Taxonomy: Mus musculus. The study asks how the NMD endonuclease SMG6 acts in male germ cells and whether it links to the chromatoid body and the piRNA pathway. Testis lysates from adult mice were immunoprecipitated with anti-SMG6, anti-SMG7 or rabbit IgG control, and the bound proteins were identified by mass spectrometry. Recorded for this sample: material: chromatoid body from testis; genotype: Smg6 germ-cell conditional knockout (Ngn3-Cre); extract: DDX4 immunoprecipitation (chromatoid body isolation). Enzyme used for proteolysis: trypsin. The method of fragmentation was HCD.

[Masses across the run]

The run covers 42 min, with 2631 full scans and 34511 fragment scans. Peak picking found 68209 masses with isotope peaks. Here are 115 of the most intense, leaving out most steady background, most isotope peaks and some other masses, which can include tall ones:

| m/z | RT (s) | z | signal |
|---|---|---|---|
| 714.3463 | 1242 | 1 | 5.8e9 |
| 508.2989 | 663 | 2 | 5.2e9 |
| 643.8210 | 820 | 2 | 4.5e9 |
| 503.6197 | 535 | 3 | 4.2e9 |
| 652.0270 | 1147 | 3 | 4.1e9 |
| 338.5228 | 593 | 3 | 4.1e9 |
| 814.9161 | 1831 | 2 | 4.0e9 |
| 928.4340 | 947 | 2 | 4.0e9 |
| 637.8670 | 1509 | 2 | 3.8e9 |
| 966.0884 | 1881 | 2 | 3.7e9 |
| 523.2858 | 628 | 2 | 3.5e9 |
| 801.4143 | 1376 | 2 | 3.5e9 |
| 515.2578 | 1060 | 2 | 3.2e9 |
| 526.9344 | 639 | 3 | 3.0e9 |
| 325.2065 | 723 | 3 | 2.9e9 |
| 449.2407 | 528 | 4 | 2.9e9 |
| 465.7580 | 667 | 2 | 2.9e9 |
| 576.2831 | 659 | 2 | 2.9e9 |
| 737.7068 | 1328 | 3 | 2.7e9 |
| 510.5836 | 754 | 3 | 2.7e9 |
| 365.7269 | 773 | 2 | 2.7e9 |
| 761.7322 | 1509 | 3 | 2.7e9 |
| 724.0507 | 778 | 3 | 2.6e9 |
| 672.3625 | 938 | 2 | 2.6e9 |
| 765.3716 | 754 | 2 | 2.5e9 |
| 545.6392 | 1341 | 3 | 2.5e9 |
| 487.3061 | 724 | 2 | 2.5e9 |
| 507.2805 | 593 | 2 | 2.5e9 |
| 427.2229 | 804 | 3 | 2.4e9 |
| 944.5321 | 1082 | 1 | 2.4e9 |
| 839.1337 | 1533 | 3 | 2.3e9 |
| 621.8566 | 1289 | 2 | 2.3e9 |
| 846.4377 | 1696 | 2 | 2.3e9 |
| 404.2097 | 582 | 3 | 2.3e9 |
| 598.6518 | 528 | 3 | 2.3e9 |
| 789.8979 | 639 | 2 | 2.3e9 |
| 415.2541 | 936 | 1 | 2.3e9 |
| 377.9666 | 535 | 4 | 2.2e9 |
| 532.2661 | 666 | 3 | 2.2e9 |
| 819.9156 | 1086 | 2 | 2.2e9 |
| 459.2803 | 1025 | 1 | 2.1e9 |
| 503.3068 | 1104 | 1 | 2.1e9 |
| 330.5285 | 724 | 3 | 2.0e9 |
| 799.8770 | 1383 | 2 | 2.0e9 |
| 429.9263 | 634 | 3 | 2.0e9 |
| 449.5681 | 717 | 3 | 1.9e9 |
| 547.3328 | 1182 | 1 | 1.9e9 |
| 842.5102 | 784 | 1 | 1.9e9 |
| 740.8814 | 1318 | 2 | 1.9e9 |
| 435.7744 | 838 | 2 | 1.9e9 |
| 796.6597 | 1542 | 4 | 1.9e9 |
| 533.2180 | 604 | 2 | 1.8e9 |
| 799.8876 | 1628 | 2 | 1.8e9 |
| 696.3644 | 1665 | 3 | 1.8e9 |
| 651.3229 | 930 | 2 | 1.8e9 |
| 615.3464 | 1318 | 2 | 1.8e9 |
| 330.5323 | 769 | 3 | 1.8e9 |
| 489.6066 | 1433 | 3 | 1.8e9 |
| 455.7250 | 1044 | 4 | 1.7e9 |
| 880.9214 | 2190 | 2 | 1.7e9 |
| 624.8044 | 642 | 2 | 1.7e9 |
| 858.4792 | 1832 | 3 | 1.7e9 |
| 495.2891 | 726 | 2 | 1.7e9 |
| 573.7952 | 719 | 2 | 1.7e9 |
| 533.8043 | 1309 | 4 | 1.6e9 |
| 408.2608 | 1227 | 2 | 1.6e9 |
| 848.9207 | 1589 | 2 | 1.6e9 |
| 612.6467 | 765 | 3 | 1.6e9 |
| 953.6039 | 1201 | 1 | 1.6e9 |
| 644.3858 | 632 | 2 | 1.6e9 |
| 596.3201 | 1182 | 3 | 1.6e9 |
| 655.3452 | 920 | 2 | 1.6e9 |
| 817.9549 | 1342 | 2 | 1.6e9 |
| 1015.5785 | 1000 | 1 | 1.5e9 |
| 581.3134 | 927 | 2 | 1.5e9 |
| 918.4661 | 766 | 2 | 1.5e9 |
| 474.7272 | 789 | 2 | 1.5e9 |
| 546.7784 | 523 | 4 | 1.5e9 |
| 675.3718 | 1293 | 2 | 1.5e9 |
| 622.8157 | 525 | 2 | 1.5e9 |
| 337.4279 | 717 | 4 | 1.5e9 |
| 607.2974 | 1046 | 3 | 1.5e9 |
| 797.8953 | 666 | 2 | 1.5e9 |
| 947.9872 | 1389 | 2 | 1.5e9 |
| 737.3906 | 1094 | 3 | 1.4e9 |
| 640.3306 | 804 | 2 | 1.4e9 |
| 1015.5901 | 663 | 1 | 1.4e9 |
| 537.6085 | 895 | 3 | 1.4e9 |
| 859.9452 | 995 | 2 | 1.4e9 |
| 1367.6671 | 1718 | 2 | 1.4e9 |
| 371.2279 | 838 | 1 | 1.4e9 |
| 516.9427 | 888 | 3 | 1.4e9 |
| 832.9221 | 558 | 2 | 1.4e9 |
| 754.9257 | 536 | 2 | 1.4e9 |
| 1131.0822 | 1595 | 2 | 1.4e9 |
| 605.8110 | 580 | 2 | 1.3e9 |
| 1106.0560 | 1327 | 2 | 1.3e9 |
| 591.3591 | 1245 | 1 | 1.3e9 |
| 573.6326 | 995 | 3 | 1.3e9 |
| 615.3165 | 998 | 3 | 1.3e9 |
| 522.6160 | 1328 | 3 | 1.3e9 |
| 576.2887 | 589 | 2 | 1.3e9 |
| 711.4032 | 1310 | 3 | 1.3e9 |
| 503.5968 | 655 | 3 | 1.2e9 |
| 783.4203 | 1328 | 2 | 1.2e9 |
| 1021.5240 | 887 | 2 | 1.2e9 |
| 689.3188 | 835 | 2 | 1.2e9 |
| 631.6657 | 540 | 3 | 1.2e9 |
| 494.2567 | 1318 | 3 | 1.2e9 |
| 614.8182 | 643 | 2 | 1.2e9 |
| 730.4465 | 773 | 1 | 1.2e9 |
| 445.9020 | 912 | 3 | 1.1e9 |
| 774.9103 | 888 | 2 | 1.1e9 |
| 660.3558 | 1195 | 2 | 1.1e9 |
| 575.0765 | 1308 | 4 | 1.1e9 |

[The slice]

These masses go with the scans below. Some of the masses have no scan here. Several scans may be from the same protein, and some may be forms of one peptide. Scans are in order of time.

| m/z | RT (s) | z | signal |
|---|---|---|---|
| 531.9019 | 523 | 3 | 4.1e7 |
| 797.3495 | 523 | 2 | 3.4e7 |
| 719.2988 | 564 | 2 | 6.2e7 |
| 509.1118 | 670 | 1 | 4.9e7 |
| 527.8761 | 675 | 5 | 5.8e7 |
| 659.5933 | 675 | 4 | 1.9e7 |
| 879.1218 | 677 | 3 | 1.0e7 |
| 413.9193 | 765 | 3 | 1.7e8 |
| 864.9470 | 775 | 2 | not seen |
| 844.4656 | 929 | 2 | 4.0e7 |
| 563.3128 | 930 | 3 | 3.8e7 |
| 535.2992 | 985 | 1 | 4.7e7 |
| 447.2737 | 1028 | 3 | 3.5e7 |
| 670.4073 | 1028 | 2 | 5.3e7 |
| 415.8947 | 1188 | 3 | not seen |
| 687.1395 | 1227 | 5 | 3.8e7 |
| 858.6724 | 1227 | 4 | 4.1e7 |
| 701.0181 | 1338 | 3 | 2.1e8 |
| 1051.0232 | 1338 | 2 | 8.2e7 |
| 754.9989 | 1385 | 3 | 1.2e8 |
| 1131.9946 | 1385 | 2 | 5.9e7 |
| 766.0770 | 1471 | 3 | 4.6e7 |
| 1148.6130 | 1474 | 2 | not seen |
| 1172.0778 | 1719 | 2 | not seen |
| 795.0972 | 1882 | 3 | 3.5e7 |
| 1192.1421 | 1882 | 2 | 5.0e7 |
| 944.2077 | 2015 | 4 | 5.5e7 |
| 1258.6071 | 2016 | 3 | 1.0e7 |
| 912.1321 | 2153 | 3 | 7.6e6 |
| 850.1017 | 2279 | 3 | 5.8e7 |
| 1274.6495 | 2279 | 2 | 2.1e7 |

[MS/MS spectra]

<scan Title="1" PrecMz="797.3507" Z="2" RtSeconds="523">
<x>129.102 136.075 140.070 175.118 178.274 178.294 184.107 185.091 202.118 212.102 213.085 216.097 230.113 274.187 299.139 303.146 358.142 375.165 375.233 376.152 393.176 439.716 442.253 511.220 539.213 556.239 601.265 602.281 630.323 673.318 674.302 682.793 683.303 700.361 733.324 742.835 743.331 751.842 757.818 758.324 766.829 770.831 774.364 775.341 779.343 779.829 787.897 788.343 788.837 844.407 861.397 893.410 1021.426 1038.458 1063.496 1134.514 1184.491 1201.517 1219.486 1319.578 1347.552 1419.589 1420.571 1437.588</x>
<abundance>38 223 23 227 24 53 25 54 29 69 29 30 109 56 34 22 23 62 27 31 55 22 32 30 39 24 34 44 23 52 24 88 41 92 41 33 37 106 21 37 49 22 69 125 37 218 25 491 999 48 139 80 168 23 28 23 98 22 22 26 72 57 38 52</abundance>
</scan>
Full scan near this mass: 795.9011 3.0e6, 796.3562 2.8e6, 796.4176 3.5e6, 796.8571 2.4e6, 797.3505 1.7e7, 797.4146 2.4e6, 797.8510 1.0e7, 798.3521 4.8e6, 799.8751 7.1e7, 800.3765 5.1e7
Annotated peaks:
788.837	precursor-NH3²⁺
788.343	precursor-H2O²⁺
175.118	y1
136.075	imm. Y
1021.426	y8-NH3
861.397	y7-NH3
230.113	b2
1184.491	y9-NH3
682.793	y10²⁺
1347.552	y10-NH3
212.102	b2-H2O
774.364	y6-NH3
375.165	b3-H2O
393.176	b3
673.318	y5-NH3
602.281	y4-NH3
733.324	y11²⁺
539.213	b4-NH3
601.265	y9²⁺
442.253	y3-NH3
376.152	b3-NH3
511.220	y8-NH3²⁺
202.118	a2
213.085	b2-NH3
556.239	b4
1038.458	y8
1201.517	y9
439.716	y7²⁺
Peptide call: QTYYC(cam)STAC(cam)QRR
Match probability: 99%
Source protein: Tudor domain-containing protein 1 (Tdrd1, Q99MV1)

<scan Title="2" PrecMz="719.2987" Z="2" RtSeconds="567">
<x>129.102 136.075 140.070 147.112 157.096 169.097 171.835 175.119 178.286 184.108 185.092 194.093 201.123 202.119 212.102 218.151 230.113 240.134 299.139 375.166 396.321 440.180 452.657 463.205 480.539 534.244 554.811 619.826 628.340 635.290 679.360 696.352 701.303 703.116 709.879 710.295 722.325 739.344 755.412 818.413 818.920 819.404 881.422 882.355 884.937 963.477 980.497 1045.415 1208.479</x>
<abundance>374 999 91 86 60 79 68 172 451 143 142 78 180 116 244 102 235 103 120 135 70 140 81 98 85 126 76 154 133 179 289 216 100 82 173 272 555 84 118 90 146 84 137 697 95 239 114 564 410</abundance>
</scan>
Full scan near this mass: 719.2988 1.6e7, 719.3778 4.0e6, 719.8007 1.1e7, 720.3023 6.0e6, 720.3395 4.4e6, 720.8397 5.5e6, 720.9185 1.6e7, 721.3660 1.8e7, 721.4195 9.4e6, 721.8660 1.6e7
Compared with scan 1, this peptide measures about 156.10 Da lighter. Recurring here: scan 1's b2 and y1. Shifted by that mass: scan 1's y8 to 882.355 (y7 here), y9 to 1045.415 (y8 here).
Annotated peaks:
136.075	imm. Y
882.355	y7
1045.415	y8
722.325	y6
1208.479	y9
710.295	precursor-H2O²⁺
212.102	b2-H2O
230.113	b2
635.290	y5
175.119	y1
375.166	b3-H2O
534.244	y4
202.119	a2
463.205	y3
Peptide call: QTYYC(cam)STAC(cam)QR
Match probability: 99%
Source protein: Tudor domain-containing protein 1 (Tdrd1, Q99MV1)

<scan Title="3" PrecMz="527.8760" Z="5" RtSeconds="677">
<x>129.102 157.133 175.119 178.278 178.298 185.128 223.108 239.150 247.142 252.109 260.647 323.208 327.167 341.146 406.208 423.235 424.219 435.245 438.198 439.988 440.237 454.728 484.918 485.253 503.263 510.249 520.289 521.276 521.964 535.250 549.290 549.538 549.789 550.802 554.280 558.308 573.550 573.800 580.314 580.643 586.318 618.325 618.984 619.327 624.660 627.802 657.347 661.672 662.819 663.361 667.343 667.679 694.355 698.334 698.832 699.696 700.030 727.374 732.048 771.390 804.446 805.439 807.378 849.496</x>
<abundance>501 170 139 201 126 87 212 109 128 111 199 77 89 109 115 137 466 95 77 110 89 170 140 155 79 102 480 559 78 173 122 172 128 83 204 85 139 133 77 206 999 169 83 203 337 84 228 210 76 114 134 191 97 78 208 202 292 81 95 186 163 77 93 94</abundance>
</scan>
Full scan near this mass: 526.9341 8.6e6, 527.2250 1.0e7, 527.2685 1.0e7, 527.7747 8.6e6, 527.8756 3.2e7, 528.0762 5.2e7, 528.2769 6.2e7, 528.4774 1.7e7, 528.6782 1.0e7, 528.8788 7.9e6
Annotated peaks:
586.318	y15³⁺
521.276	b5-H2O
520.289	y4
424.219	b4-H2O
624.660	y16³⁺
700.030	y18³⁺ isotope
657.347	y5
554.280	y9²⁺
699.696	y18³⁺
260.647	y4²⁺
667.679	y17³⁺ isotope
771.390	y6
535.250	int(PPPQD)
454.728	y7²⁺
618.325	b6-H2O
175.119	y1
423.235	y3
667.343	y17³⁺
406.208	y3-NH3
252.109	int(HN)
341.146	int(PQD)
510.249	y8-NH3²⁺
732.048	y19³⁺
327.167	b3-H2O
503.263	y4-NH3
323.208	int(KPP)
438.198	int(PPQD)
Peptide call: ESKPPPQDPLRSPVAQHNHPTFR
Match probability: 99%
Source protein: Tudor domain-containing protein 1 (Tdrd1, Q99MV1)

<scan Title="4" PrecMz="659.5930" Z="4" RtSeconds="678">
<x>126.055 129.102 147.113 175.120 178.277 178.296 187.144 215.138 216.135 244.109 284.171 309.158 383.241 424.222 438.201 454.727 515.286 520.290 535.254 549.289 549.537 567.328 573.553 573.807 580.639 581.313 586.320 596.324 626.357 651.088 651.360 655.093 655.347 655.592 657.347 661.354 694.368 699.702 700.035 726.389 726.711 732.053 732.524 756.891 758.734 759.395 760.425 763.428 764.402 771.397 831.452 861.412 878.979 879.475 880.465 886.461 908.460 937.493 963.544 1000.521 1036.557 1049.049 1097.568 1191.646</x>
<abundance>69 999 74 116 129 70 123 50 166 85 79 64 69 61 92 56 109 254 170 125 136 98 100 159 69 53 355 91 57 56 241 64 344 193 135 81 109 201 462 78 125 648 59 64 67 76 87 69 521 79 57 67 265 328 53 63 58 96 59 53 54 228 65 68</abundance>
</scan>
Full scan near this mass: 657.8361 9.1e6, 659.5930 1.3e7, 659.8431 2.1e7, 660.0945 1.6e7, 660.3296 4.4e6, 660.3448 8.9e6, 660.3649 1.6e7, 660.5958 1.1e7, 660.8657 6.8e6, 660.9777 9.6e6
The same neutral mass as scan 3, in a different charge state and at about the same time. Shared peaks include that scan's y1, y4, y5, y6, y7²⁺, y15³⁺, y18³⁺ and y19³⁺.
Annotated peaks:
732.053	y19³⁺
764.402	b7
700.035	y18³⁺ isotope
586.320	y15³⁺
655.347	precursor-NH3⁴⁺
879.475	y15²⁺ isotope
878.979	y15²⁺
520.290	y4
1049.049	y18²⁺
699.702	y18³⁺
655.592	precursor-NH3⁴⁺ isotope
535.254	int(PPPQD)
573.807	y20⁴⁺ isotope
657.347	y5
175.120	y1
573.553	y20⁴⁺
438.201	int(PPQD)
771.397	y6
861.412	b8-H2O
1097.568	y19²⁺
655.093	precursor-H2O⁴⁺
424.222	b4-H2O
908.460	y7
454.727	y7²⁺
1000.521	y17²⁺
Peptide call: ESKPPPQDPLRSPVAQHNHPTFR
Match probability: 90%
Source protein: Tudor domain-containing protein 1 (Tdrd1, Q99MV1)

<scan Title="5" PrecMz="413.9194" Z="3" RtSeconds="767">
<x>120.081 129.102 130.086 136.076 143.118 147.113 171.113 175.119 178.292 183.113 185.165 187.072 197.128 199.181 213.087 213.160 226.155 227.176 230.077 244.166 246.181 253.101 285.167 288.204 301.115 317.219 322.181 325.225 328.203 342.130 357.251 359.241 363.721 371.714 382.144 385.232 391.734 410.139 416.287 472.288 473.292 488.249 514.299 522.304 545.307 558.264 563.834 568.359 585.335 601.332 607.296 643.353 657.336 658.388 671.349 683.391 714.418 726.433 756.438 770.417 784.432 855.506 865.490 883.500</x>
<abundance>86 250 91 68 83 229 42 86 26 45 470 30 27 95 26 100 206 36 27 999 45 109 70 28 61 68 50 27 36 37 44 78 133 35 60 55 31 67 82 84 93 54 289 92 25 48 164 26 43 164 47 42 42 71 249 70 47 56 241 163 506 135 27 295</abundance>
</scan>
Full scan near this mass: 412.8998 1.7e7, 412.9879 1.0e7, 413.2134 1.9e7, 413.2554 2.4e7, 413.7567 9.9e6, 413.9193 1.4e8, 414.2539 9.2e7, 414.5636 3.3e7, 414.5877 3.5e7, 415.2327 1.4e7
Annotated peaks:
244.166	y2
185.165	a2
883.500	b8
514.299	y9²⁺
129.102	y1-H2O
147.113	y1
226.155	y2-H2O
563.834	y10²⁺
770.417	b7
855.506	a8
213.160	b2
199.181	int(LI-CO)
130.086	y1-NH3
357.251	y3
585.335	b5
227.176	int(LI)
865.490	b8-H2O
Peptide call: IVTDRNALIPK
Match probability: 99%
Source protein: Tudor domain-containing protein 1 (Tdrd1, Q99MV1)

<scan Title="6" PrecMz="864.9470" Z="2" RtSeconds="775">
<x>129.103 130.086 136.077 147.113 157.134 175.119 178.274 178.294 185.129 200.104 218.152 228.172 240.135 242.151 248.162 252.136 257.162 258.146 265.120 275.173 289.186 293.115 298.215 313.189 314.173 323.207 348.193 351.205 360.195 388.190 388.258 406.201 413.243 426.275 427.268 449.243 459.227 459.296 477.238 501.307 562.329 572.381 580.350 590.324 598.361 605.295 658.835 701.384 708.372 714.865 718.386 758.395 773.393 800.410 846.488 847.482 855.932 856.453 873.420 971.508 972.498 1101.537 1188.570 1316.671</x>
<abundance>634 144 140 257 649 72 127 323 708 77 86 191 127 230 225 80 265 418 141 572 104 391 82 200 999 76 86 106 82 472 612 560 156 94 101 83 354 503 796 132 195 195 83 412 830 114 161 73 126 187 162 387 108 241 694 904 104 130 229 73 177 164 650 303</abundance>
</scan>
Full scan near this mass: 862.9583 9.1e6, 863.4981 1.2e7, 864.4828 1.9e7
Annotated peaks:
314.173	b3
598.361	y6
185.129	b2
1188.570	y11
157.134	a2
129.103	y1-H2O
258.146	int(GVT)
758.395	y7
1316.671	y12
147.113	y1
873.420	y8
248.162	y2
972.498	y9
1101.537	y10
658.835	y12²⁺
413.243	b4
130.086	y1-NH3
501.307	y5
856.453	precursor-NH3²⁺
240.135	int(GVT-H2O)
708.372	y13²⁺
351.205	int(PPGV)
580.350	y6-H2O
252.136	int(PPG)
971.508	b9
Peptide call: AIEVKSEVDC(cam)PPGVTK
Match probability: 99%
Source protein: Tudor domain-containing protein 1 (Tdrd1, Q99MV1)

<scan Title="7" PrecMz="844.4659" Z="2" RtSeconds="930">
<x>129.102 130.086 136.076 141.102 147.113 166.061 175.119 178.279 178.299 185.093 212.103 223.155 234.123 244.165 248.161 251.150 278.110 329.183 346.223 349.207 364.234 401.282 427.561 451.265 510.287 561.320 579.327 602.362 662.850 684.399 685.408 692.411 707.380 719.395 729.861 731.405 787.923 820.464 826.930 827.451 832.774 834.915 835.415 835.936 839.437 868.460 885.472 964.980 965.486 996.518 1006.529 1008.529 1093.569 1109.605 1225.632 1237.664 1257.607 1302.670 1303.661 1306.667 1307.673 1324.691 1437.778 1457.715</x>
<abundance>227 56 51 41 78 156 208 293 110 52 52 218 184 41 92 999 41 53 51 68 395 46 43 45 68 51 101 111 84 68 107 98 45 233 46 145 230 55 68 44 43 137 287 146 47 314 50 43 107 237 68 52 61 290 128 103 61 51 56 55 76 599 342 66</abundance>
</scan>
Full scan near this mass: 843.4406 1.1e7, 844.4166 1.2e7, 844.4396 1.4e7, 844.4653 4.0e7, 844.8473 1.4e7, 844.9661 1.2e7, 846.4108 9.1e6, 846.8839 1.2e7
Annotated peaks:
251.150	b2
1324.691	y11
364.234	b3
1437.778	y12
868.460	y7
1109.605	y9
996.518	y8
719.395	y12²⁺
787.923	y13²⁺
223.155	a2
175.119	y1
731.405	y6
602.362	y5
1237.664	y10
579.327	b5
692.411	b6
662.850	y11²⁺
1307.673	y11-NH3
820.464	b7
329.183	int(ISQ)
561.320	b5-H2O
346.223	b3-H2O
401.282	y3
451.265	b4
Peptide call: LHISQLQHENSILR
Match probability: 99%
Source protein: Dynactin subunit 1 (Dctn1, O08788)

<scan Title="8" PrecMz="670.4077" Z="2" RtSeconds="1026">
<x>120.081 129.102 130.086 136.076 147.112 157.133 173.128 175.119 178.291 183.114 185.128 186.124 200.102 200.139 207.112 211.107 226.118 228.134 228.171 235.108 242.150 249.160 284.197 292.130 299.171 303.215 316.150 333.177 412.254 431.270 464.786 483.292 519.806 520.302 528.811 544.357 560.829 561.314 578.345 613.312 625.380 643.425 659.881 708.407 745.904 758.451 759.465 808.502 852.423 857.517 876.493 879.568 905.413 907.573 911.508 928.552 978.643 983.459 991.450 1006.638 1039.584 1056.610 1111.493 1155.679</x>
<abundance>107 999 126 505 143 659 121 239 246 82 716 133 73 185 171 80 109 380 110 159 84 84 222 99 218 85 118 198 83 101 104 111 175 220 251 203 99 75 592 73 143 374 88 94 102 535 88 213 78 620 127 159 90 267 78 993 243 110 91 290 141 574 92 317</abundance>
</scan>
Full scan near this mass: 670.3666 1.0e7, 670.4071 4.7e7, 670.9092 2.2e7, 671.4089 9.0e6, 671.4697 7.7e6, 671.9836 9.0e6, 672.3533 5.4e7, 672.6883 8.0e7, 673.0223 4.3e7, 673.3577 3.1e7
Annotated peaks:
129.102	y1-H2O
928.552	y8
185.128	b2
157.133	a2
857.517	y7
578.345	y10²⁺
1056.610	y9
758.451	y6
228.134	int(VQ)
643.425	y5
1155.679	y10
528.811	y9²⁺
284.197	b3
520.302	y9-NH3²⁺
299.171	int(VQA)
544.357	y4
200.139	int(VQ-CO)
519.806	y9-H2O²⁺
147.112	y1
1039.584	y9-NH3
130.086	y1-NH3
483.292	b5
464.786	y8²⁺
431.270	y3
303.215	y2
242.150	int(LQ)
412.254	b4
200.102	int(QA)
Peptide call: AIVQAVDVLQRK
Match probability: 99%
Source protein: Tudor domain-containing protein 1 (Tdrd1, Q99MV1)

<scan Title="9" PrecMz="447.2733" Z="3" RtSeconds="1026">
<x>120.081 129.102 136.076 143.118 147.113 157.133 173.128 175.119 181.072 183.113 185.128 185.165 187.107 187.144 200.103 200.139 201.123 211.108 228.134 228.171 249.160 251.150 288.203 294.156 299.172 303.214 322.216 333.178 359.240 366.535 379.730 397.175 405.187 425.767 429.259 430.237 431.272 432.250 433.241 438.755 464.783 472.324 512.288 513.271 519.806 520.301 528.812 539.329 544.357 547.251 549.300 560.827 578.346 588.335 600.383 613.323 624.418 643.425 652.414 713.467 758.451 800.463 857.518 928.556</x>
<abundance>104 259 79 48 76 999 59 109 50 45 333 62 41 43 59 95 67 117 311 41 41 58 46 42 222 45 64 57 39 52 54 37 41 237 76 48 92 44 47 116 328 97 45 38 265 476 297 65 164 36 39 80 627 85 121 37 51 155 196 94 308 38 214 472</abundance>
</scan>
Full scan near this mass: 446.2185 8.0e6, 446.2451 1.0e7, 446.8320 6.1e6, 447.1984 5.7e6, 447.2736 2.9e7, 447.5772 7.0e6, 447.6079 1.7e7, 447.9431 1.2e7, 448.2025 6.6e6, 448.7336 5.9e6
The same neutral mass as scan 8, at another charge and at about the same time. Recurring here: that scan's y4, y5, y6, y7, y8, y8²⁺, y9²⁺ and y10²⁺.
Annotated peaks:
157.133	a2
578.346	y10²⁺
520.301	y9-NH3²⁺
928.556	y8
185.128	b2
464.783	y8²⁺
228.134	int(VQ)
758.451	y6
528.812	y9²⁺
519.806	y9-H2O²⁺
129.102	y1-H2O
299.172	int(VQA)
857.518	y7
544.357	y4
643.425	y5
200.139	int(VQ-CO)
431.272	y3
147.113	y1
429.259	y7²⁺
322.216	y5²⁺
200.103	int(QA)
379.730	y6²⁺
303.214	y2
Peptide call: AIVQAVDVLQRK
Match probability: 99%
Source protein: Tudor domain-containing protein 1 (Tdrd1, Q99MV1)

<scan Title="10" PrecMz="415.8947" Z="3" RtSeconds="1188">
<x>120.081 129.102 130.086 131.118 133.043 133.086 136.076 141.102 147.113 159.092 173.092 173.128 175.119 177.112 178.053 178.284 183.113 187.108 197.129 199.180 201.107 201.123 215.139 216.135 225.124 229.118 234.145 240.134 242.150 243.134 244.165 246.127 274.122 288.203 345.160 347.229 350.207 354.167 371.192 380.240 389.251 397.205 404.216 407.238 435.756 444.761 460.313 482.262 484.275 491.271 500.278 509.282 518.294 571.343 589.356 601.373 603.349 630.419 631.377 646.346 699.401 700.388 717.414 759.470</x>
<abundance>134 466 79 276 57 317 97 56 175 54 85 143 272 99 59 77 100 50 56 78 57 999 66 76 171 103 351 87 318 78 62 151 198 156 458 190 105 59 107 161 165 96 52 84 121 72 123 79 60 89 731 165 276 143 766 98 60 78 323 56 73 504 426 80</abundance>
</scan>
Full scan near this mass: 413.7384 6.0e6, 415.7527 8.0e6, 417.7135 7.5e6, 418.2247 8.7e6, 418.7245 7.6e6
Annotated peaks:
201.123	a2
500.278	y4-H2O
631.377	y5
518.294	y4
175.119	y1
509.282	y8²⁺
389.251	y3
380.240	y6²⁺
288.203	y2
435.756	y7-H2O²⁺
229.118	b2
759.470	y6
444.761	y7²⁺
Peptide call: DLEEKLETLR
Match probability: 99%
Source protein: Dynactin subunit 1 (Dctn1, O08788)

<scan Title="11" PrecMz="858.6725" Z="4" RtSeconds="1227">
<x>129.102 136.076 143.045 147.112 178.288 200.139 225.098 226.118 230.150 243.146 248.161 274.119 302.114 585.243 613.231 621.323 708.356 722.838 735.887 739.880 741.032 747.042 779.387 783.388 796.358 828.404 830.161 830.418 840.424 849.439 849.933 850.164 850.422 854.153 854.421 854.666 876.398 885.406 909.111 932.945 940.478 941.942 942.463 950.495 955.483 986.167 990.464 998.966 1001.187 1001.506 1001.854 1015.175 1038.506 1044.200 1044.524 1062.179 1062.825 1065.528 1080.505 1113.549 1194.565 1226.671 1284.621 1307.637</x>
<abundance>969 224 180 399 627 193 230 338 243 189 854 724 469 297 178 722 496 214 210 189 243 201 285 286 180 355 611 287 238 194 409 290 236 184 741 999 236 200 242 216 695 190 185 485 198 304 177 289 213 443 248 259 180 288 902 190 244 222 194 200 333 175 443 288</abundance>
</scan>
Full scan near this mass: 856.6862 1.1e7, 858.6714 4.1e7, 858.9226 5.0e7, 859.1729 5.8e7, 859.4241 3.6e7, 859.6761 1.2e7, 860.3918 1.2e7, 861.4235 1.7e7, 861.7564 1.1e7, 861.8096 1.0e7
Annotated peaks:
854.666	precursor-NH3⁴⁺ isotope
129.102	y1-H2O
1044.524	y18-NH3²⁺
248.161	y2
854.421	precursor-NH3⁴⁺
274.119	a2
621.323	y5
940.478	y24³⁺
708.356	y6
950.495	y8
302.114	b2
147.112	y1
1194.565	y10
986.167	y25³⁺
585.243	a5
998.966	b17²⁺
1044.200	y27³⁺
1307.637	y11
1015.175	y26³⁺
230.150	y2-H2O
876.398	b15-H2O²⁺
225.098	int(SH)
1065.528	y9
932.945	b16-H2O²⁺
885.406	b15²⁺
941.942	b16²⁺
1062.179	b27³⁺
243.146	int(NK)
613.231	b5
990.464	b17-NH3²⁺
Peptide call: DWSSHSTIC(cam)RPVQQSLNKLEDNKSPFETK
Match probability: 99%
Source protein: Tudor domain-containing protein 1 (Tdrd1, Q99MV1)

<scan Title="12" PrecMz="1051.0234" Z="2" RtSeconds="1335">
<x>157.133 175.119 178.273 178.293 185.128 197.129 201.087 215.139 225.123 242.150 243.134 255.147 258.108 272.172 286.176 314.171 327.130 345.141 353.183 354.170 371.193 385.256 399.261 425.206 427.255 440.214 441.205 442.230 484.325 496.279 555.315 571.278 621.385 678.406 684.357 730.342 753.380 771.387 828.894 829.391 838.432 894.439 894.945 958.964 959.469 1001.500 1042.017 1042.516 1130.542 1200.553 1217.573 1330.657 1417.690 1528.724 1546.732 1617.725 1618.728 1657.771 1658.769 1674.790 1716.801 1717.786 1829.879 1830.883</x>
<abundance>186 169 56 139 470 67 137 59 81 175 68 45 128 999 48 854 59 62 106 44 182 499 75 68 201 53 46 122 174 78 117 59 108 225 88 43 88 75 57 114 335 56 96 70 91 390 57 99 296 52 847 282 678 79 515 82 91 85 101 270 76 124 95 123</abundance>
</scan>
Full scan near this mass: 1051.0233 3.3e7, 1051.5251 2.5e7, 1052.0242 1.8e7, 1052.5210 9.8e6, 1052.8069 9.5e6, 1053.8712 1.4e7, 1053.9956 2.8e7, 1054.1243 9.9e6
Annotated peaks:
272.172	y2
314.171	b3
1217.573	y10
1417.690	y12
1546.732	y13
385.256	y3
185.128	b2
1001.500	y8
838.432	y7
1130.542	y9
1330.657	y11
1674.790	y14
678.406	y6
427.255	b4
157.133	a2
371.193	int(ELQ)
242.150	int(LQ)
484.325	y4
175.119	y1
201.087	int(AE)
258.108	int(QE)
1830.883	b16 isotope
442.230	int(AELQ)
555.315	b5
829.391	y14-NH3²⁺
621.385	y5
353.183	int(ELQ-H2O)
1658.769	y14-NH3 isotope
1042.516	precursor-NH3²⁺
894.945	y15²⁺ isotope
1829.879	b16
1618.728	b14 isotope
959.469	y16²⁺ isotope
753.380	b7-H2O
684.357	b6
1657.771	y14-NH3
1617.725	b14
225.123	int(EL-H2O)
1528.724	y13-H2O
1716.801	b15
771.387	b7
399.261	a4
958.964	y16²⁺
243.134	int(EL)
345.141	int(QES)
215.139	int(EL-CO)
327.130	int(QES-H2O)
1042.017	precursor-H2O²⁺
828.894	y14-H2O²⁺
894.439	y15²⁺
1200.553	y10-NH3
286.176	a3
255.147	y2-NH3
Peptide call: LAELQESLSEYC(cam)GHVIPR
Match probability: 99%
Source protein: Tudor domain-containing protein 1 (Tdrd1, Q99MV1)

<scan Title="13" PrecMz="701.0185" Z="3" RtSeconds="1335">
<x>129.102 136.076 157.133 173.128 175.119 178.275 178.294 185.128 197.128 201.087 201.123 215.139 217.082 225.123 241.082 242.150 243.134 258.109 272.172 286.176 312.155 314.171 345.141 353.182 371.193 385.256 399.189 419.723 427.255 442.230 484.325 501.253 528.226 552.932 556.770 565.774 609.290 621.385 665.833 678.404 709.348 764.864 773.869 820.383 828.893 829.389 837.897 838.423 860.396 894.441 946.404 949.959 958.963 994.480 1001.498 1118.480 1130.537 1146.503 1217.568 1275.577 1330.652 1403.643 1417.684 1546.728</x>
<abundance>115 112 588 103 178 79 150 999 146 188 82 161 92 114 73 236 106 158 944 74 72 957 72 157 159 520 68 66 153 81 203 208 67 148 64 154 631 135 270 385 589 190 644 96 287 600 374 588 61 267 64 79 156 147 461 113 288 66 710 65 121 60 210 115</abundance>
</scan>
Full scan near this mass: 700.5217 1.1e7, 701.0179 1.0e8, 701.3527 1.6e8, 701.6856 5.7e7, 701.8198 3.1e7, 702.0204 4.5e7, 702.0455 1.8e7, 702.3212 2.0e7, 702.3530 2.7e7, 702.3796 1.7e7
The same neutral mass as scan 12, in a different charge state and at about the same time. The peaks in common include that scan's y8, y9, y10, y11, y12, y13, y15²⁺ and y16²⁺.
Annotated peaks:
185.128	b2
314.171	b3
272.172	y2
1217.568	y10
773.869	y13²⁺
609.290	y10²⁺
829.389	y14-NH3²⁺
709.348	y12²⁺
157.133	a2
385.256	y3
1001.498	y8
678.404	y6
837.897	y14²⁺
1130.537	y9
828.893	y14-H2O²⁺
665.833	y11²⁺
894.441	y15²⁺
242.150	int(LQ)
1417.684	y12
501.253	y8²⁺
484.325	y4
764.864	y13-H2O²⁺
201.087	int(AE)
175.119	y1
215.139	int(EL-CO)
371.193	int(ELQ)
258.109	int(QE)
353.182	int(ELQ-H2O)
958.963	y16²⁺
565.774	y9²⁺
427.255	b4
994.480	y17²⁺
621.385	y5
1330.652	y11
1546.728	y13
225.123	int(EL-H2O)
136.076	imm. Y
243.134	int(EL)
173.128	int(SL-CO)
217.082	int(ES)
201.123	int(SL)
442.230	int(AELQ)
949.959	y16-H2O²⁺
286.176	a3
345.141	int(QES)
419.723	y7²⁺
556.770	y9-H2O²⁺
Peptide call: LAELQESLSEYC(cam)GHVIPR
Match probability: 99%
Source protein: Tudor domain-containing protein 1 (Tdrd1, Q99MV1)

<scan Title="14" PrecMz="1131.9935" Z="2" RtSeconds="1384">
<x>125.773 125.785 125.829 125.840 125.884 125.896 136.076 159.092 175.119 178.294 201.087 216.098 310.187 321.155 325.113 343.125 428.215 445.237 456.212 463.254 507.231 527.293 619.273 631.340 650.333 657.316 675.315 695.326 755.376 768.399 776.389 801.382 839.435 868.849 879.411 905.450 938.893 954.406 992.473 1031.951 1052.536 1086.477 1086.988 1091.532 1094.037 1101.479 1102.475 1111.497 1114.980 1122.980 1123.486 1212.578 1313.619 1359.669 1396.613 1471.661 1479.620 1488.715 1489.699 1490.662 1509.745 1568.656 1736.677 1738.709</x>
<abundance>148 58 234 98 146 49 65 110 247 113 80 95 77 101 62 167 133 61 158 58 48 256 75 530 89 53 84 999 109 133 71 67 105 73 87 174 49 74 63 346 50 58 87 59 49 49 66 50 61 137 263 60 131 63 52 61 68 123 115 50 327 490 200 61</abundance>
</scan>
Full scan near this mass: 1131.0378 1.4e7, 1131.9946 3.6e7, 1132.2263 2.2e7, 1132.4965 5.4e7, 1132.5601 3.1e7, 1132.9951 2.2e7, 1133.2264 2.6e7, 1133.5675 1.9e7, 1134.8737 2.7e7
Annotated peaks:
695.326	y5
1568.656	b14
1031.951	y17²⁺
1123.486	precursor-NH3²⁺
527.293	b5
175.119	y1
1736.677	y14
1122.980	precursor-H2O²⁺
159.092	imm. W
321.155	y2-NH3
201.087	b2
954.406	y8
868.849	y14²⁺
1479.620	y12
1102.475	y9 isotope
136.076	imm. Y
1396.613	b12
1101.479	y9
507.231	y3-NH3
Peptide call: AEIGRPC(cam)C(cam)AFFSGDGNWYR
Match probability: 90%
Source protein: Tudor domain-containing protein 1 (Tdrd1, Q99MV1)
Probable co-eluting peptide: QSSGLYSLSSVVSVTSSSQPVTC(cam)NVAHPATNTK/3 at m/z 1131.89, with b2 216.098, y6 631.340, y7 768.399, y8 839.435, y11 1212.578, y12 1313.619, y14 1509.745

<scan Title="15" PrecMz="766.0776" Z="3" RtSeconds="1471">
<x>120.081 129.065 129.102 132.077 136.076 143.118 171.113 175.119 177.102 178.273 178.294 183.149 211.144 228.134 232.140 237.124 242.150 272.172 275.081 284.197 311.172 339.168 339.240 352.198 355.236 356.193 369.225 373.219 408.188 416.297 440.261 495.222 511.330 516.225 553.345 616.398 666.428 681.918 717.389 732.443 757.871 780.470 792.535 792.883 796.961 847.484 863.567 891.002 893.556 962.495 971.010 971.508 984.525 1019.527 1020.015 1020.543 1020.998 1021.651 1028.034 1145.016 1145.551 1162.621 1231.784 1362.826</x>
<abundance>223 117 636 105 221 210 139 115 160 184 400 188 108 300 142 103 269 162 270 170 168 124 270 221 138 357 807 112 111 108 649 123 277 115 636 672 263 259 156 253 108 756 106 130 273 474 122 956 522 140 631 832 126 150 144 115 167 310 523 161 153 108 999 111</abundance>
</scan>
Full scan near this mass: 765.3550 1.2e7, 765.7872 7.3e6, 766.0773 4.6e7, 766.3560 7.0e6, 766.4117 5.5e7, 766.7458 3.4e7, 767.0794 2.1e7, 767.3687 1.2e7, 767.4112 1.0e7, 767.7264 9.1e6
Annotated peaks:
1231.784	y11
891.002	y16²⁺
971.508	y17²⁺ isotope
369.225	y3
780.470	y7
616.398	y11²⁺
440.261	y4
553.345	y5
971.010	y17²⁺
1028.034	y18²⁺
893.556	y8
847.484	y15²⁺
356.193	b4
1021.651	y9
228.134	int(LN)
511.330	y9²⁺
796.961	y14²⁺
275.081	int(NC(cam))
339.240	int(PIK)
242.150	b3
666.428	y6
681.918	y12²⁺
732.443	y13²⁺
352.198	y3-NH3
143.118	int(GL-CO)
183.149	int(PI-CO)
272.172	y2
1019.527	y18-NH3²⁺
171.113	int(GL)
339.168	b4-NH3
129.065	b2
175.119	y1
516.225	b5
1362.826	y12
211.144	int(PI)
Peptide call: AGLNC(cam)STETMPIKINLIAPPR
Match probability: 99%
Source protein: Eukaryotic translation initiation factor 2 subunit 1 (Eif2s1, Q6ZWX6)

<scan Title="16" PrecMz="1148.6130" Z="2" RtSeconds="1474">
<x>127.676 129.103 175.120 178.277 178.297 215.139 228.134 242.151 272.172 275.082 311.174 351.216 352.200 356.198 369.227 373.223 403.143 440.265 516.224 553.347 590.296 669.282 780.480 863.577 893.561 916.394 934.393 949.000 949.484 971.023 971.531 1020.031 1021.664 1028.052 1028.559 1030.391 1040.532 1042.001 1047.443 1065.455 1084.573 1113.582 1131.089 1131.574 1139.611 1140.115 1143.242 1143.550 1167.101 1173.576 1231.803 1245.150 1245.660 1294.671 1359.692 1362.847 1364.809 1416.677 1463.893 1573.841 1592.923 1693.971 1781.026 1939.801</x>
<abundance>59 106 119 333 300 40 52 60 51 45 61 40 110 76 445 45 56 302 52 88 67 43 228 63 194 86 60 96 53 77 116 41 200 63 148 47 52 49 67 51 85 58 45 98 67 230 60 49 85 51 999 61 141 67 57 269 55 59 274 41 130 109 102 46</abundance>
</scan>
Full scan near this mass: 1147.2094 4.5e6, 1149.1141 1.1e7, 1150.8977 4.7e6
The same neutral mass as scan 15, at another charge and at about the same time. Recurring here: that scan's y5, y7, y8, y9, y11, y12, y17²⁺ and y18²⁺.
Annotated peaks:
1231.803	y11
369.227	y3
440.265	y4
1463.893	y13
1362.847	y12
1140.115	precursor-NH3²⁺
780.480	y7
1021.664	y9
893.561	y8
1028.559	y18²⁺ isotope
1592.923	y14
175.120	y1
971.531	y17²⁺ isotope
352.200	y3-NH3
1693.971	y15
1781.026	y16
553.347	y5
916.394	b9-H2O
1084.573	y19²⁺
971.023	y17²⁺
356.198	b4
1047.443	b10-H2O
1139.611	precursor-H2O²⁺
1028.052	y18²⁺
934.393	b9
242.151	b3
516.224	b5
228.134	int(LN)
272.172	y2
1065.455	b10
275.082	int(NC(cam))
351.216	y3-H2O
Peptide call: AGLNC(cam)STETMPIKINLIAPPR
Match probability: 99%
Source protein: Eukaryotic translation initiation factor 2 subunit 1 (Eif2s1, Q6ZWX6)

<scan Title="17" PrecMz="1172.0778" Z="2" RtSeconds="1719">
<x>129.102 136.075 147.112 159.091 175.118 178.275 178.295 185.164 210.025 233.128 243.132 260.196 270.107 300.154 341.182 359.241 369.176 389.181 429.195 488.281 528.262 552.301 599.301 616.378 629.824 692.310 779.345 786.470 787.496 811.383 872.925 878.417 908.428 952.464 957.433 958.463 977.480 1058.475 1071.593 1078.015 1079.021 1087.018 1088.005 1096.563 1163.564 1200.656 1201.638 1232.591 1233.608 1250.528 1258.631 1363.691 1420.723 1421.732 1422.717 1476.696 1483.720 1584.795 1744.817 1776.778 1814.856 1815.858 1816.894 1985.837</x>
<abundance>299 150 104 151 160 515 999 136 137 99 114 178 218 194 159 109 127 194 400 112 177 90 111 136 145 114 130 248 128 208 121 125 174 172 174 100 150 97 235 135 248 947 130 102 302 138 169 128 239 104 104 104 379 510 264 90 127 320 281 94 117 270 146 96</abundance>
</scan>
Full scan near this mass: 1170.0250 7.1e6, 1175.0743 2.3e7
Annotated peaks:
1421.732	y13 isotope
429.195	b4
1420.723	y13
1815.858	y16 isotope
786.470	y7
1071.593	y10
300.154	b3
528.262	b5
175.118	y1
136.075	imm. Y
1200.656	y11
616.378	y5
1814.856	y16
488.281	y4
599.301	b6
359.241	y3
1363.691	y12
Peptide call: ADIEVAC(cam)YGYEGIDAVKEALR with an M+1 precursor
Match probability: 99%
Source protein: Eukaryotic translation initiation factor 2 subunit 1 (Eif2s1, Q6ZWX6)

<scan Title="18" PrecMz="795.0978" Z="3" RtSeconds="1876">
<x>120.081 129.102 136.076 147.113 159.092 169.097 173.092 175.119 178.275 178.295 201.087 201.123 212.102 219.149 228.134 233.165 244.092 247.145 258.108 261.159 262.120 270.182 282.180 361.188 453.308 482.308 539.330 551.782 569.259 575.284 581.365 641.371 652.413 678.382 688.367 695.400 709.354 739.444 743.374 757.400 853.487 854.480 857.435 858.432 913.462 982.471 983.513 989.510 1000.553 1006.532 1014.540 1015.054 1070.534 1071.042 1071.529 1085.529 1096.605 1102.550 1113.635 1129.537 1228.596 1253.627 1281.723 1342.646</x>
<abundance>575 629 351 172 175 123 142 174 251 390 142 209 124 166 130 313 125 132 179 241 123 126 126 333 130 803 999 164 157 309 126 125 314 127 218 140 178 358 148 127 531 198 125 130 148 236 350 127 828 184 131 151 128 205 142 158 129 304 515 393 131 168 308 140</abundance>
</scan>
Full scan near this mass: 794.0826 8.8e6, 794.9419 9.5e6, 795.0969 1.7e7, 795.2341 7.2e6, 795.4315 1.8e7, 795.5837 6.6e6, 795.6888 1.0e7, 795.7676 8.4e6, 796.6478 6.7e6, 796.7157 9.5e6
Annotated peaks:
539.330	y5
1000.553	y9
482.308	y4
120.081	imm. F
853.487	y8
1113.635	y10
739.444	y7
652.413	y6
233.165	a2
575.284	b5
1281.723	y12
1102.550	b10
261.159	b2
688.367	b6
201.123	int(LS)
175.119	y1
1253.627	b12-NH3
1085.529	b10-NH3
858.432	b8-NH3 isotope
1096.605	y10-NH3
757.400	y21³⁺
282.180	int(PAL)
641.371	y12²⁺
244.092	int(EN)
857.435	b8-NH3
212.102	int(NP)
262.120	int(FN)
169.097	int(PA)
Peptide call: LFENALSVNNPALFNSLGPPLR
Match probability: 99%
Source protein: Tudor domain-containing protein 1 (Tdrd1, Q99MV1)

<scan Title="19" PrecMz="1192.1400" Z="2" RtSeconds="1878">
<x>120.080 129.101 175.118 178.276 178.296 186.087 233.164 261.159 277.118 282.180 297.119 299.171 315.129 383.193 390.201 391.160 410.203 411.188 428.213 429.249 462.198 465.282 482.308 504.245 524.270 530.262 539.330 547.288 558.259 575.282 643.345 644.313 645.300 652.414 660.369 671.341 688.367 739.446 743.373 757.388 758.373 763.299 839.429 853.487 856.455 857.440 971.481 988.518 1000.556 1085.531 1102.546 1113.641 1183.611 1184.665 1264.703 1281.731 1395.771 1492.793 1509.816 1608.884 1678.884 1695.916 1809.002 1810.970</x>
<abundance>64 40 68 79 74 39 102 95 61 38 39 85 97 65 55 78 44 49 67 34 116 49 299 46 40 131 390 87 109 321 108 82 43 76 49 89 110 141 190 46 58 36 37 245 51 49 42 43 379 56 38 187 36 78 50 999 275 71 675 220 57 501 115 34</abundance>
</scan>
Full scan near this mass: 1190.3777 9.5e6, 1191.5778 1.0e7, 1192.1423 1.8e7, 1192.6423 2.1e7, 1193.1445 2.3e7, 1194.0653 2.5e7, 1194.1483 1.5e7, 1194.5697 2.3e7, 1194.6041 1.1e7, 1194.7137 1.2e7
The same neutral mass as scan 18, in a different charge state and at about the same time. Recurring here: scan 18's y4, y5, y6, y7, y8, y9, y10 and y12.
Annotated peaks:
1281.731	y12
1509.816	y14
1695.916	y16
539.330	y5
1000.556	y9
575.282	b5
482.308	y4
1395.771	y13
853.487	y8
1608.884	y15
1113.641	y10
739.446	y7
462.198	int(FENA)
1809.002	y17
688.367	b6
558.259	b5-NH3
233.164	a2
315.129	int(ENA)
261.159	b2
671.341	b6-NH3
547.288	a5
299.171	int(NAL)
391.160	int(FEN)
652.414	y6
1492.793	y14-NH3
175.118	y1
428.213	int(ENAL)
120.080	imm. F
277.118	int(FE)
758.373	b7-NH3
1678.884	y16-NH3
1085.531	b10-NH3
390.201	b3
856.455	b8-H2O
1264.703	y12-NH3
857.440	b8-NH3
465.282	y4-NH3
660.369	a6
757.388	b7-H2O
504.245	b4
988.518	b9
971.481	b9-NH3
186.087	int(NA)
297.119	int(ENA-H2O)
282.180	int(PAL)
1102.546	b10
429.249	int(PALF)
Peptide call: LFENALSVNNPALFNSLGPPLR
Match probability: 99%
Source protein: Tudor domain-containing protein 1 (Tdrd1, Q99MV1)

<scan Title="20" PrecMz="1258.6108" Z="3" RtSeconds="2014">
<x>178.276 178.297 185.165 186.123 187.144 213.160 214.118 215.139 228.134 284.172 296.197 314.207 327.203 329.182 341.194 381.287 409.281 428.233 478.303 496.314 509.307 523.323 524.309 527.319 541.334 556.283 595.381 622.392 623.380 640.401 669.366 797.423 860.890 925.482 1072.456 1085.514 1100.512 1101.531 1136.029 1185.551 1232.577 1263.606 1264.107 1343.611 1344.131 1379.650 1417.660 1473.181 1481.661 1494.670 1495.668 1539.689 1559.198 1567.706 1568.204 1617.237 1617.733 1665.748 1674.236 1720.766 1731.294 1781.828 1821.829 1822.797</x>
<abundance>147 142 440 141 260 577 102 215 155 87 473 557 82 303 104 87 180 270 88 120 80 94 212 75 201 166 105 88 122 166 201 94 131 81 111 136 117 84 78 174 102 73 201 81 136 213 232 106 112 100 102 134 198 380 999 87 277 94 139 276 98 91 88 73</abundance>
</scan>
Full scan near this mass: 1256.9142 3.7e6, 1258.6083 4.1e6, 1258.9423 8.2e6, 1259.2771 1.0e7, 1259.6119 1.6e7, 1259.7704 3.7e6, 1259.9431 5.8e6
Annotated peaks:
1568.204	y27²⁺ isotope
213.160	b2
314.207	b3
296.197	b3-H2O
185.165	a2
1567.706	y27²⁺
329.182	int(TLN)
1617.733	y28²⁺ isotope
1720.766	y14
187.144	int(LT-CO)
215.139	int(LT)
1379.650	y11
524.309	b5-NH3
541.334	b5
669.366	y6
1264.107	y22²⁺ isotope
1559.198	y27-NH3²⁺
409.281	b4-H2O
1185.551	y20²⁺
556.283	y5
640.401	b6
228.134	int(LN)
186.123	int(NV-CO)
1674.236	y29²⁺
1085.514	y9
860.890	y14²⁺
623.380	b6-NH3
1100.512	y18²⁺
1481.661	y25²⁺
1473.181	y25-NH3²⁺
341.194	y3
214.118	int(NV)
1495.668	y12 isotope
1232.577	y10
1494.670	y12
797.423	y7
523.323	b5-H2O
1665.748	y29-NH3²⁺
1821.829	y15
622.392	b6-H2O
1617.237	y28²⁺
284.172	y2
327.203	int(LNV)
925.482	y8
1343.611	y23²⁺
1136.029	y19²⁺
1263.606	y22²⁺
Peptide call: VLTLNVGDEFC(cam)GVVAHIQTPEDFFC(cam)QQLQSGHK
Match probability: 99%
Source protein: Tudor domain-containing protein 1 (Tdrd1, Q99MV1)

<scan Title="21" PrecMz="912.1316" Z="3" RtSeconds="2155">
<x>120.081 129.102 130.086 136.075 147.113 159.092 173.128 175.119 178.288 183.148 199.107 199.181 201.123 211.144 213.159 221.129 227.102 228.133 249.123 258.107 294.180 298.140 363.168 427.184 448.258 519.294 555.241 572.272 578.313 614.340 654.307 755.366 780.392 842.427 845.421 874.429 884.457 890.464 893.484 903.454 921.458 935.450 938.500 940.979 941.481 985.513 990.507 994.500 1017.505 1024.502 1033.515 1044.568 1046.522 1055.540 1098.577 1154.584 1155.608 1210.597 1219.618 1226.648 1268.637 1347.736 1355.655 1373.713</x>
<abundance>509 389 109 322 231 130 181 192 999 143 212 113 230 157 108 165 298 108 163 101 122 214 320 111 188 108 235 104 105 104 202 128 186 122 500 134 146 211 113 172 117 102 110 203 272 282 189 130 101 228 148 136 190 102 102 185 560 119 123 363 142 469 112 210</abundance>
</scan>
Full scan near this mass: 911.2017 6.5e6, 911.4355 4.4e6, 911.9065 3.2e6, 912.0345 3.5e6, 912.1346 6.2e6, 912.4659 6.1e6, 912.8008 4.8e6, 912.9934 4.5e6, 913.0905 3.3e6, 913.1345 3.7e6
Annotated peaks:
1155.608	y11
120.081	imm. F
845.421	y24³⁺
129.102	y1-H2O
1226.648	y12
985.513	y9
941.481	y18²⁺ isotope
555.241	int(PEAEQ)
147.113	y1
201.123	b2
298.140	int(PEA)
890.464	y17²⁺
1373.713	y13
940.979	y18²⁺
654.307	int(PEAEQV)
990.507	y19²⁺
448.258	y4
1154.584	y22²⁺
173.128	a2
884.457	y8
874.429	y25³⁺
755.366	b7
1210.597	y23-NH3²⁺
427.184	int(PEAE)
130.086	y1-NH3
519.294	y5
578.313	y11²⁺
1098.577	y10
Peptide call: LSPEAEQVTFSTAFAGLTDHLAMGLK
Match probability: 99%
Source protein: Sphingomyelin phosphodiesterase 5 (Smpd5, D6MZJ6)

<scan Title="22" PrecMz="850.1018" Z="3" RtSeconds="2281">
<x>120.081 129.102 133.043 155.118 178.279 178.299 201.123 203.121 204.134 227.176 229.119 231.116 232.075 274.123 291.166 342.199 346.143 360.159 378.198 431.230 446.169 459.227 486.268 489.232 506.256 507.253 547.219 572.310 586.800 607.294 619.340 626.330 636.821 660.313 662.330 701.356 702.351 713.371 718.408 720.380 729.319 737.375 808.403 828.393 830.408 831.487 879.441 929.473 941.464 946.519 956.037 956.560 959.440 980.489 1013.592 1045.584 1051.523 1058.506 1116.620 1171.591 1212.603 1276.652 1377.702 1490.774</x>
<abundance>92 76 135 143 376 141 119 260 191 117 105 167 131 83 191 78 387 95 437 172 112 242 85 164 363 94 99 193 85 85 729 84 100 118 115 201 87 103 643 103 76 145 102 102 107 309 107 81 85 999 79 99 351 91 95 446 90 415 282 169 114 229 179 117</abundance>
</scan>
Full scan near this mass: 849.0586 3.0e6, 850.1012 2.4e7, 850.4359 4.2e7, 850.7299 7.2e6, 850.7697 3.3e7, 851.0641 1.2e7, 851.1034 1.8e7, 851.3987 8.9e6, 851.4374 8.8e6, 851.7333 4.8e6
Annotated peaks:
946.519	y9
619.340	y6
718.408	y7
1045.584	y10
378.198	y4
1058.506	b9
346.143	b3
506.256	y5
959.440	b8
831.487	y8
1116.620	y11
203.121	a2
459.227	b4
1276.652	y12
701.356	b6
572.310	b5
291.166	y3
204.134	y2
1377.702	y13
431.230	a4
1171.591	b10
231.116	b2
489.232	y5-NH3
737.375	y14-NH3²⁺
133.043	imm. C(cam)
232.075	int(C(cam)A)
201.123	int(DI-CO)
227.176	int(IL)
1490.774	y14
446.169	int(C(cam)AVD)
229.119	int(DI)
360.159	int(MDI)
980.489	y18-NH3²⁺
342.199	int(DIL)
129.102	y1-H2O
Peptide call: VMDILEEEVLTC(cam)AVDLVLQSSGK
Match probability: 99%
Source protein: Tudor domain-containing protein 1 (Tdrd1, Q99MV1)
Probable co-eluting peptide: LC(cam)YVALDFEQEMATAASSSSLEK/3 at m/z 850.73, with b2 274.123, b5 607.294, y8 808.403, y9 879.441, y11 1051.523

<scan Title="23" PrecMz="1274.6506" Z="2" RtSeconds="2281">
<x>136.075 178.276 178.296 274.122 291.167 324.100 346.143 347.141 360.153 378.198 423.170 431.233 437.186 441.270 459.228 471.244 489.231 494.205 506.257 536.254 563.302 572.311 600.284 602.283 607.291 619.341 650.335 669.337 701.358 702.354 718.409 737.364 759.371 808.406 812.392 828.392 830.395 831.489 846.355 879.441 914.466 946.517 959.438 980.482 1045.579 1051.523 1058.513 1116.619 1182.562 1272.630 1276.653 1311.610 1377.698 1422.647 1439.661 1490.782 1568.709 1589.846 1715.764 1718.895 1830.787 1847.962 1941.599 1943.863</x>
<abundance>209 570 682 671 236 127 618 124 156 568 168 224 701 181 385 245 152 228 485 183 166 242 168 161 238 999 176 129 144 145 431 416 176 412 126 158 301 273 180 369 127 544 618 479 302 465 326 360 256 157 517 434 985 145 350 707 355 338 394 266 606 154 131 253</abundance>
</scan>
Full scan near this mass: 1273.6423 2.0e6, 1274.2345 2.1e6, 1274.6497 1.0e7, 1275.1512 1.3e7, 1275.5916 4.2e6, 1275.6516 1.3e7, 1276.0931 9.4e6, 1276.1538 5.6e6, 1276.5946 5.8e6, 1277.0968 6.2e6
Same neutral mass as scan 22, at another charge and at about the same time. Recurring here: scan 22's y7, y8, y9, y10, y11, y12, y13 and y14.
Annotated peaks:
619.341	y6
1377.698	y13
1490.782	y14
959.438	b8
346.143	b3
378.198	y4
946.517	y9
1276.653	y12
506.257	y5
980.482	y18-NH3²⁺
718.409	y7
459.228	b4
1116.619	y11
1589.846	y15
1058.513	b9
1045.579	y10
830.395	b7
831.489	y8
1718.895	y16
471.244	int(DILE)
572.311	b5
291.167	y3
431.233	a4
441.270	int(DLVL)
1272.630	b11
360.153	int(QSSG)
1847.962	y17
489.231	y5-NH3
701.358	b6
812.392	b7-H2O
Peptide call: VMDILEEEVLTC(cam)AVDLVLQSSGK
Match probability: 99%
Source protein: Tudor domain-containing protein 1 (Tdrd1, Q99MV1)
Probable co-eluting peptide: LC(cam)YVALDFEQEMATAASSSSLEK/2 at m/z 1275.59, with b2 274.122, b3 437.186, b4 536.254, y5 563.302, b5 607.291, y6 650.335, y7 737.364, y8 808.406, y9 879.441, y11 1051.523, y12 1182.562, y13 1311.610, y14 1439.661, y15 1568.709

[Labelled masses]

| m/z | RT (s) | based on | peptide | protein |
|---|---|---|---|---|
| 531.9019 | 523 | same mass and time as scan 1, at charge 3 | QTYYC(cam)STAC(cam)QRR | Tdrd1 |
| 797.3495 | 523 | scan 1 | QTYYC(cam)STAC(cam)QRR | Tdrd1 |
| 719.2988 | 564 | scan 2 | QTYYC(cam)STAC(cam)QR | Tdrd1 |
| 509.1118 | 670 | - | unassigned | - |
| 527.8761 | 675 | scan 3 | ESKPPPQDPLRSPVAQHNHPTFR | Tdrd1 |
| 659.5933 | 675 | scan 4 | ESKPPPQDPLRSPVAQHNHPTFR | Tdrd1 |
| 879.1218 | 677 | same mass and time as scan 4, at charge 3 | ESKPPPQDPLRSPVAQHNHPTFR | Tdrd1 |
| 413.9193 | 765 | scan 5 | IVTDRNALIPK | Tdrd1 |
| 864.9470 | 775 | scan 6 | AIEVKSEVDC(cam)PPGVTK | Tdrd1 |
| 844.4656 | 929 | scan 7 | LHISQLQHENSILR | Dctn1 |
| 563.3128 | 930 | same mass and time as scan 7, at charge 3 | LHISQLQHENSILR | Dctn1 |
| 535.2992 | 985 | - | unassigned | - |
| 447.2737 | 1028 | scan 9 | AIVQAVDVLQRK | Tdrd1 |
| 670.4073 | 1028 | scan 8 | AIVQAVDVLQRK | Tdrd1 |
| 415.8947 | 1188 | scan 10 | DLEEKLETLR | Dctn1 |
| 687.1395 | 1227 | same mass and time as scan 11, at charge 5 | DWSSHSTIC(cam)RPVQQSLNKLEDNKSPFETK | Tdrd1 |
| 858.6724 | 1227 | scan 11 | DWSSHSTIC(cam)RPVQQSLNKLEDNKSPFETK | Tdrd1 |
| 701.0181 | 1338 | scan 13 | LAELQESLSEYC(cam)GHVIPR | Tdrd1 |
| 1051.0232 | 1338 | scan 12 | LAELQESLSEYC(cam)GHVIPR | Tdrd1 |
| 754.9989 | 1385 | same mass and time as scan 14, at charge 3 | AEIGRPC(cam)C(cam)AFFSGDGNWYR | Tdrd1 |
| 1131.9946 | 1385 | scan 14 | AEIGRPC(cam)C(cam)AFFSGDGNWYR | Tdrd1 |
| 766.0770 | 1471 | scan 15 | AGLNC(cam)STETMPIKINLIAPPR | Eif2s1 |
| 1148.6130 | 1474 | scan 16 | AGLNC(cam)STETMPIKINLIAPPR | Eif2s1 |
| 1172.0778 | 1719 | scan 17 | ADIEVAC(cam)YGYEGIDAVKEALR with an M+1 precursor | Eif2s1 |
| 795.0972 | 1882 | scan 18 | LFENALSVNNPALFNSLGPPLR | Tdrd1 |
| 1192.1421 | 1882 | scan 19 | LFENALSVNNPALFNSLGPPLR | Tdrd1 |
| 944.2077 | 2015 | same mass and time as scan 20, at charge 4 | VLTLNVGDEFC(cam)GVVAHIQTPEDFFC(cam)QQLQSGHK | Tdrd1 |
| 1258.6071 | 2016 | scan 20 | VLTLNVGDEFC(cam)GVVAHIQTPEDFFC(cam)QQLQSGHK | Tdrd1 |
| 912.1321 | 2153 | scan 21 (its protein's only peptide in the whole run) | LSPEAEQVTFSTAFAGLTDHLAMGLK | Smpd5 (rests on one peptide) |
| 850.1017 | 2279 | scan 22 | VMDILEEEVLTC(cam)AVDLVLQSSGK | Tdrd1 |
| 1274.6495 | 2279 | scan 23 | VMDILEEEVLTC(cam)AVDLVLQSSGK | Tdrd1 |

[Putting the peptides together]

- Scans 1, 2, 3, 4, 5, 6, 8, 9, 11, 12, 13, 14, 18, 19, 20, 22 and 23: 12 peptides of Tudor domain-containing protein 1 (Tdrd1, Q99MV1). These scans cover residues 24-46, 138-159, 179-235, 327-338, 407-429, 471-532 and 757-775 of its 1172 residues.
- Scans 7 and 10: 2 peptides of Dynactin subunit 1 (Dctn1, O08788). These scans cover residues 226-235 and 1102-1115 of its 1281 residues.
- Scans 15, 16 and 17: 2 peptides of Eukaryotic translation initiation factor 2 subunit 1 (Eif2s1, Q6ZWX6). These scans cover residues 193-234 of its 315 residues.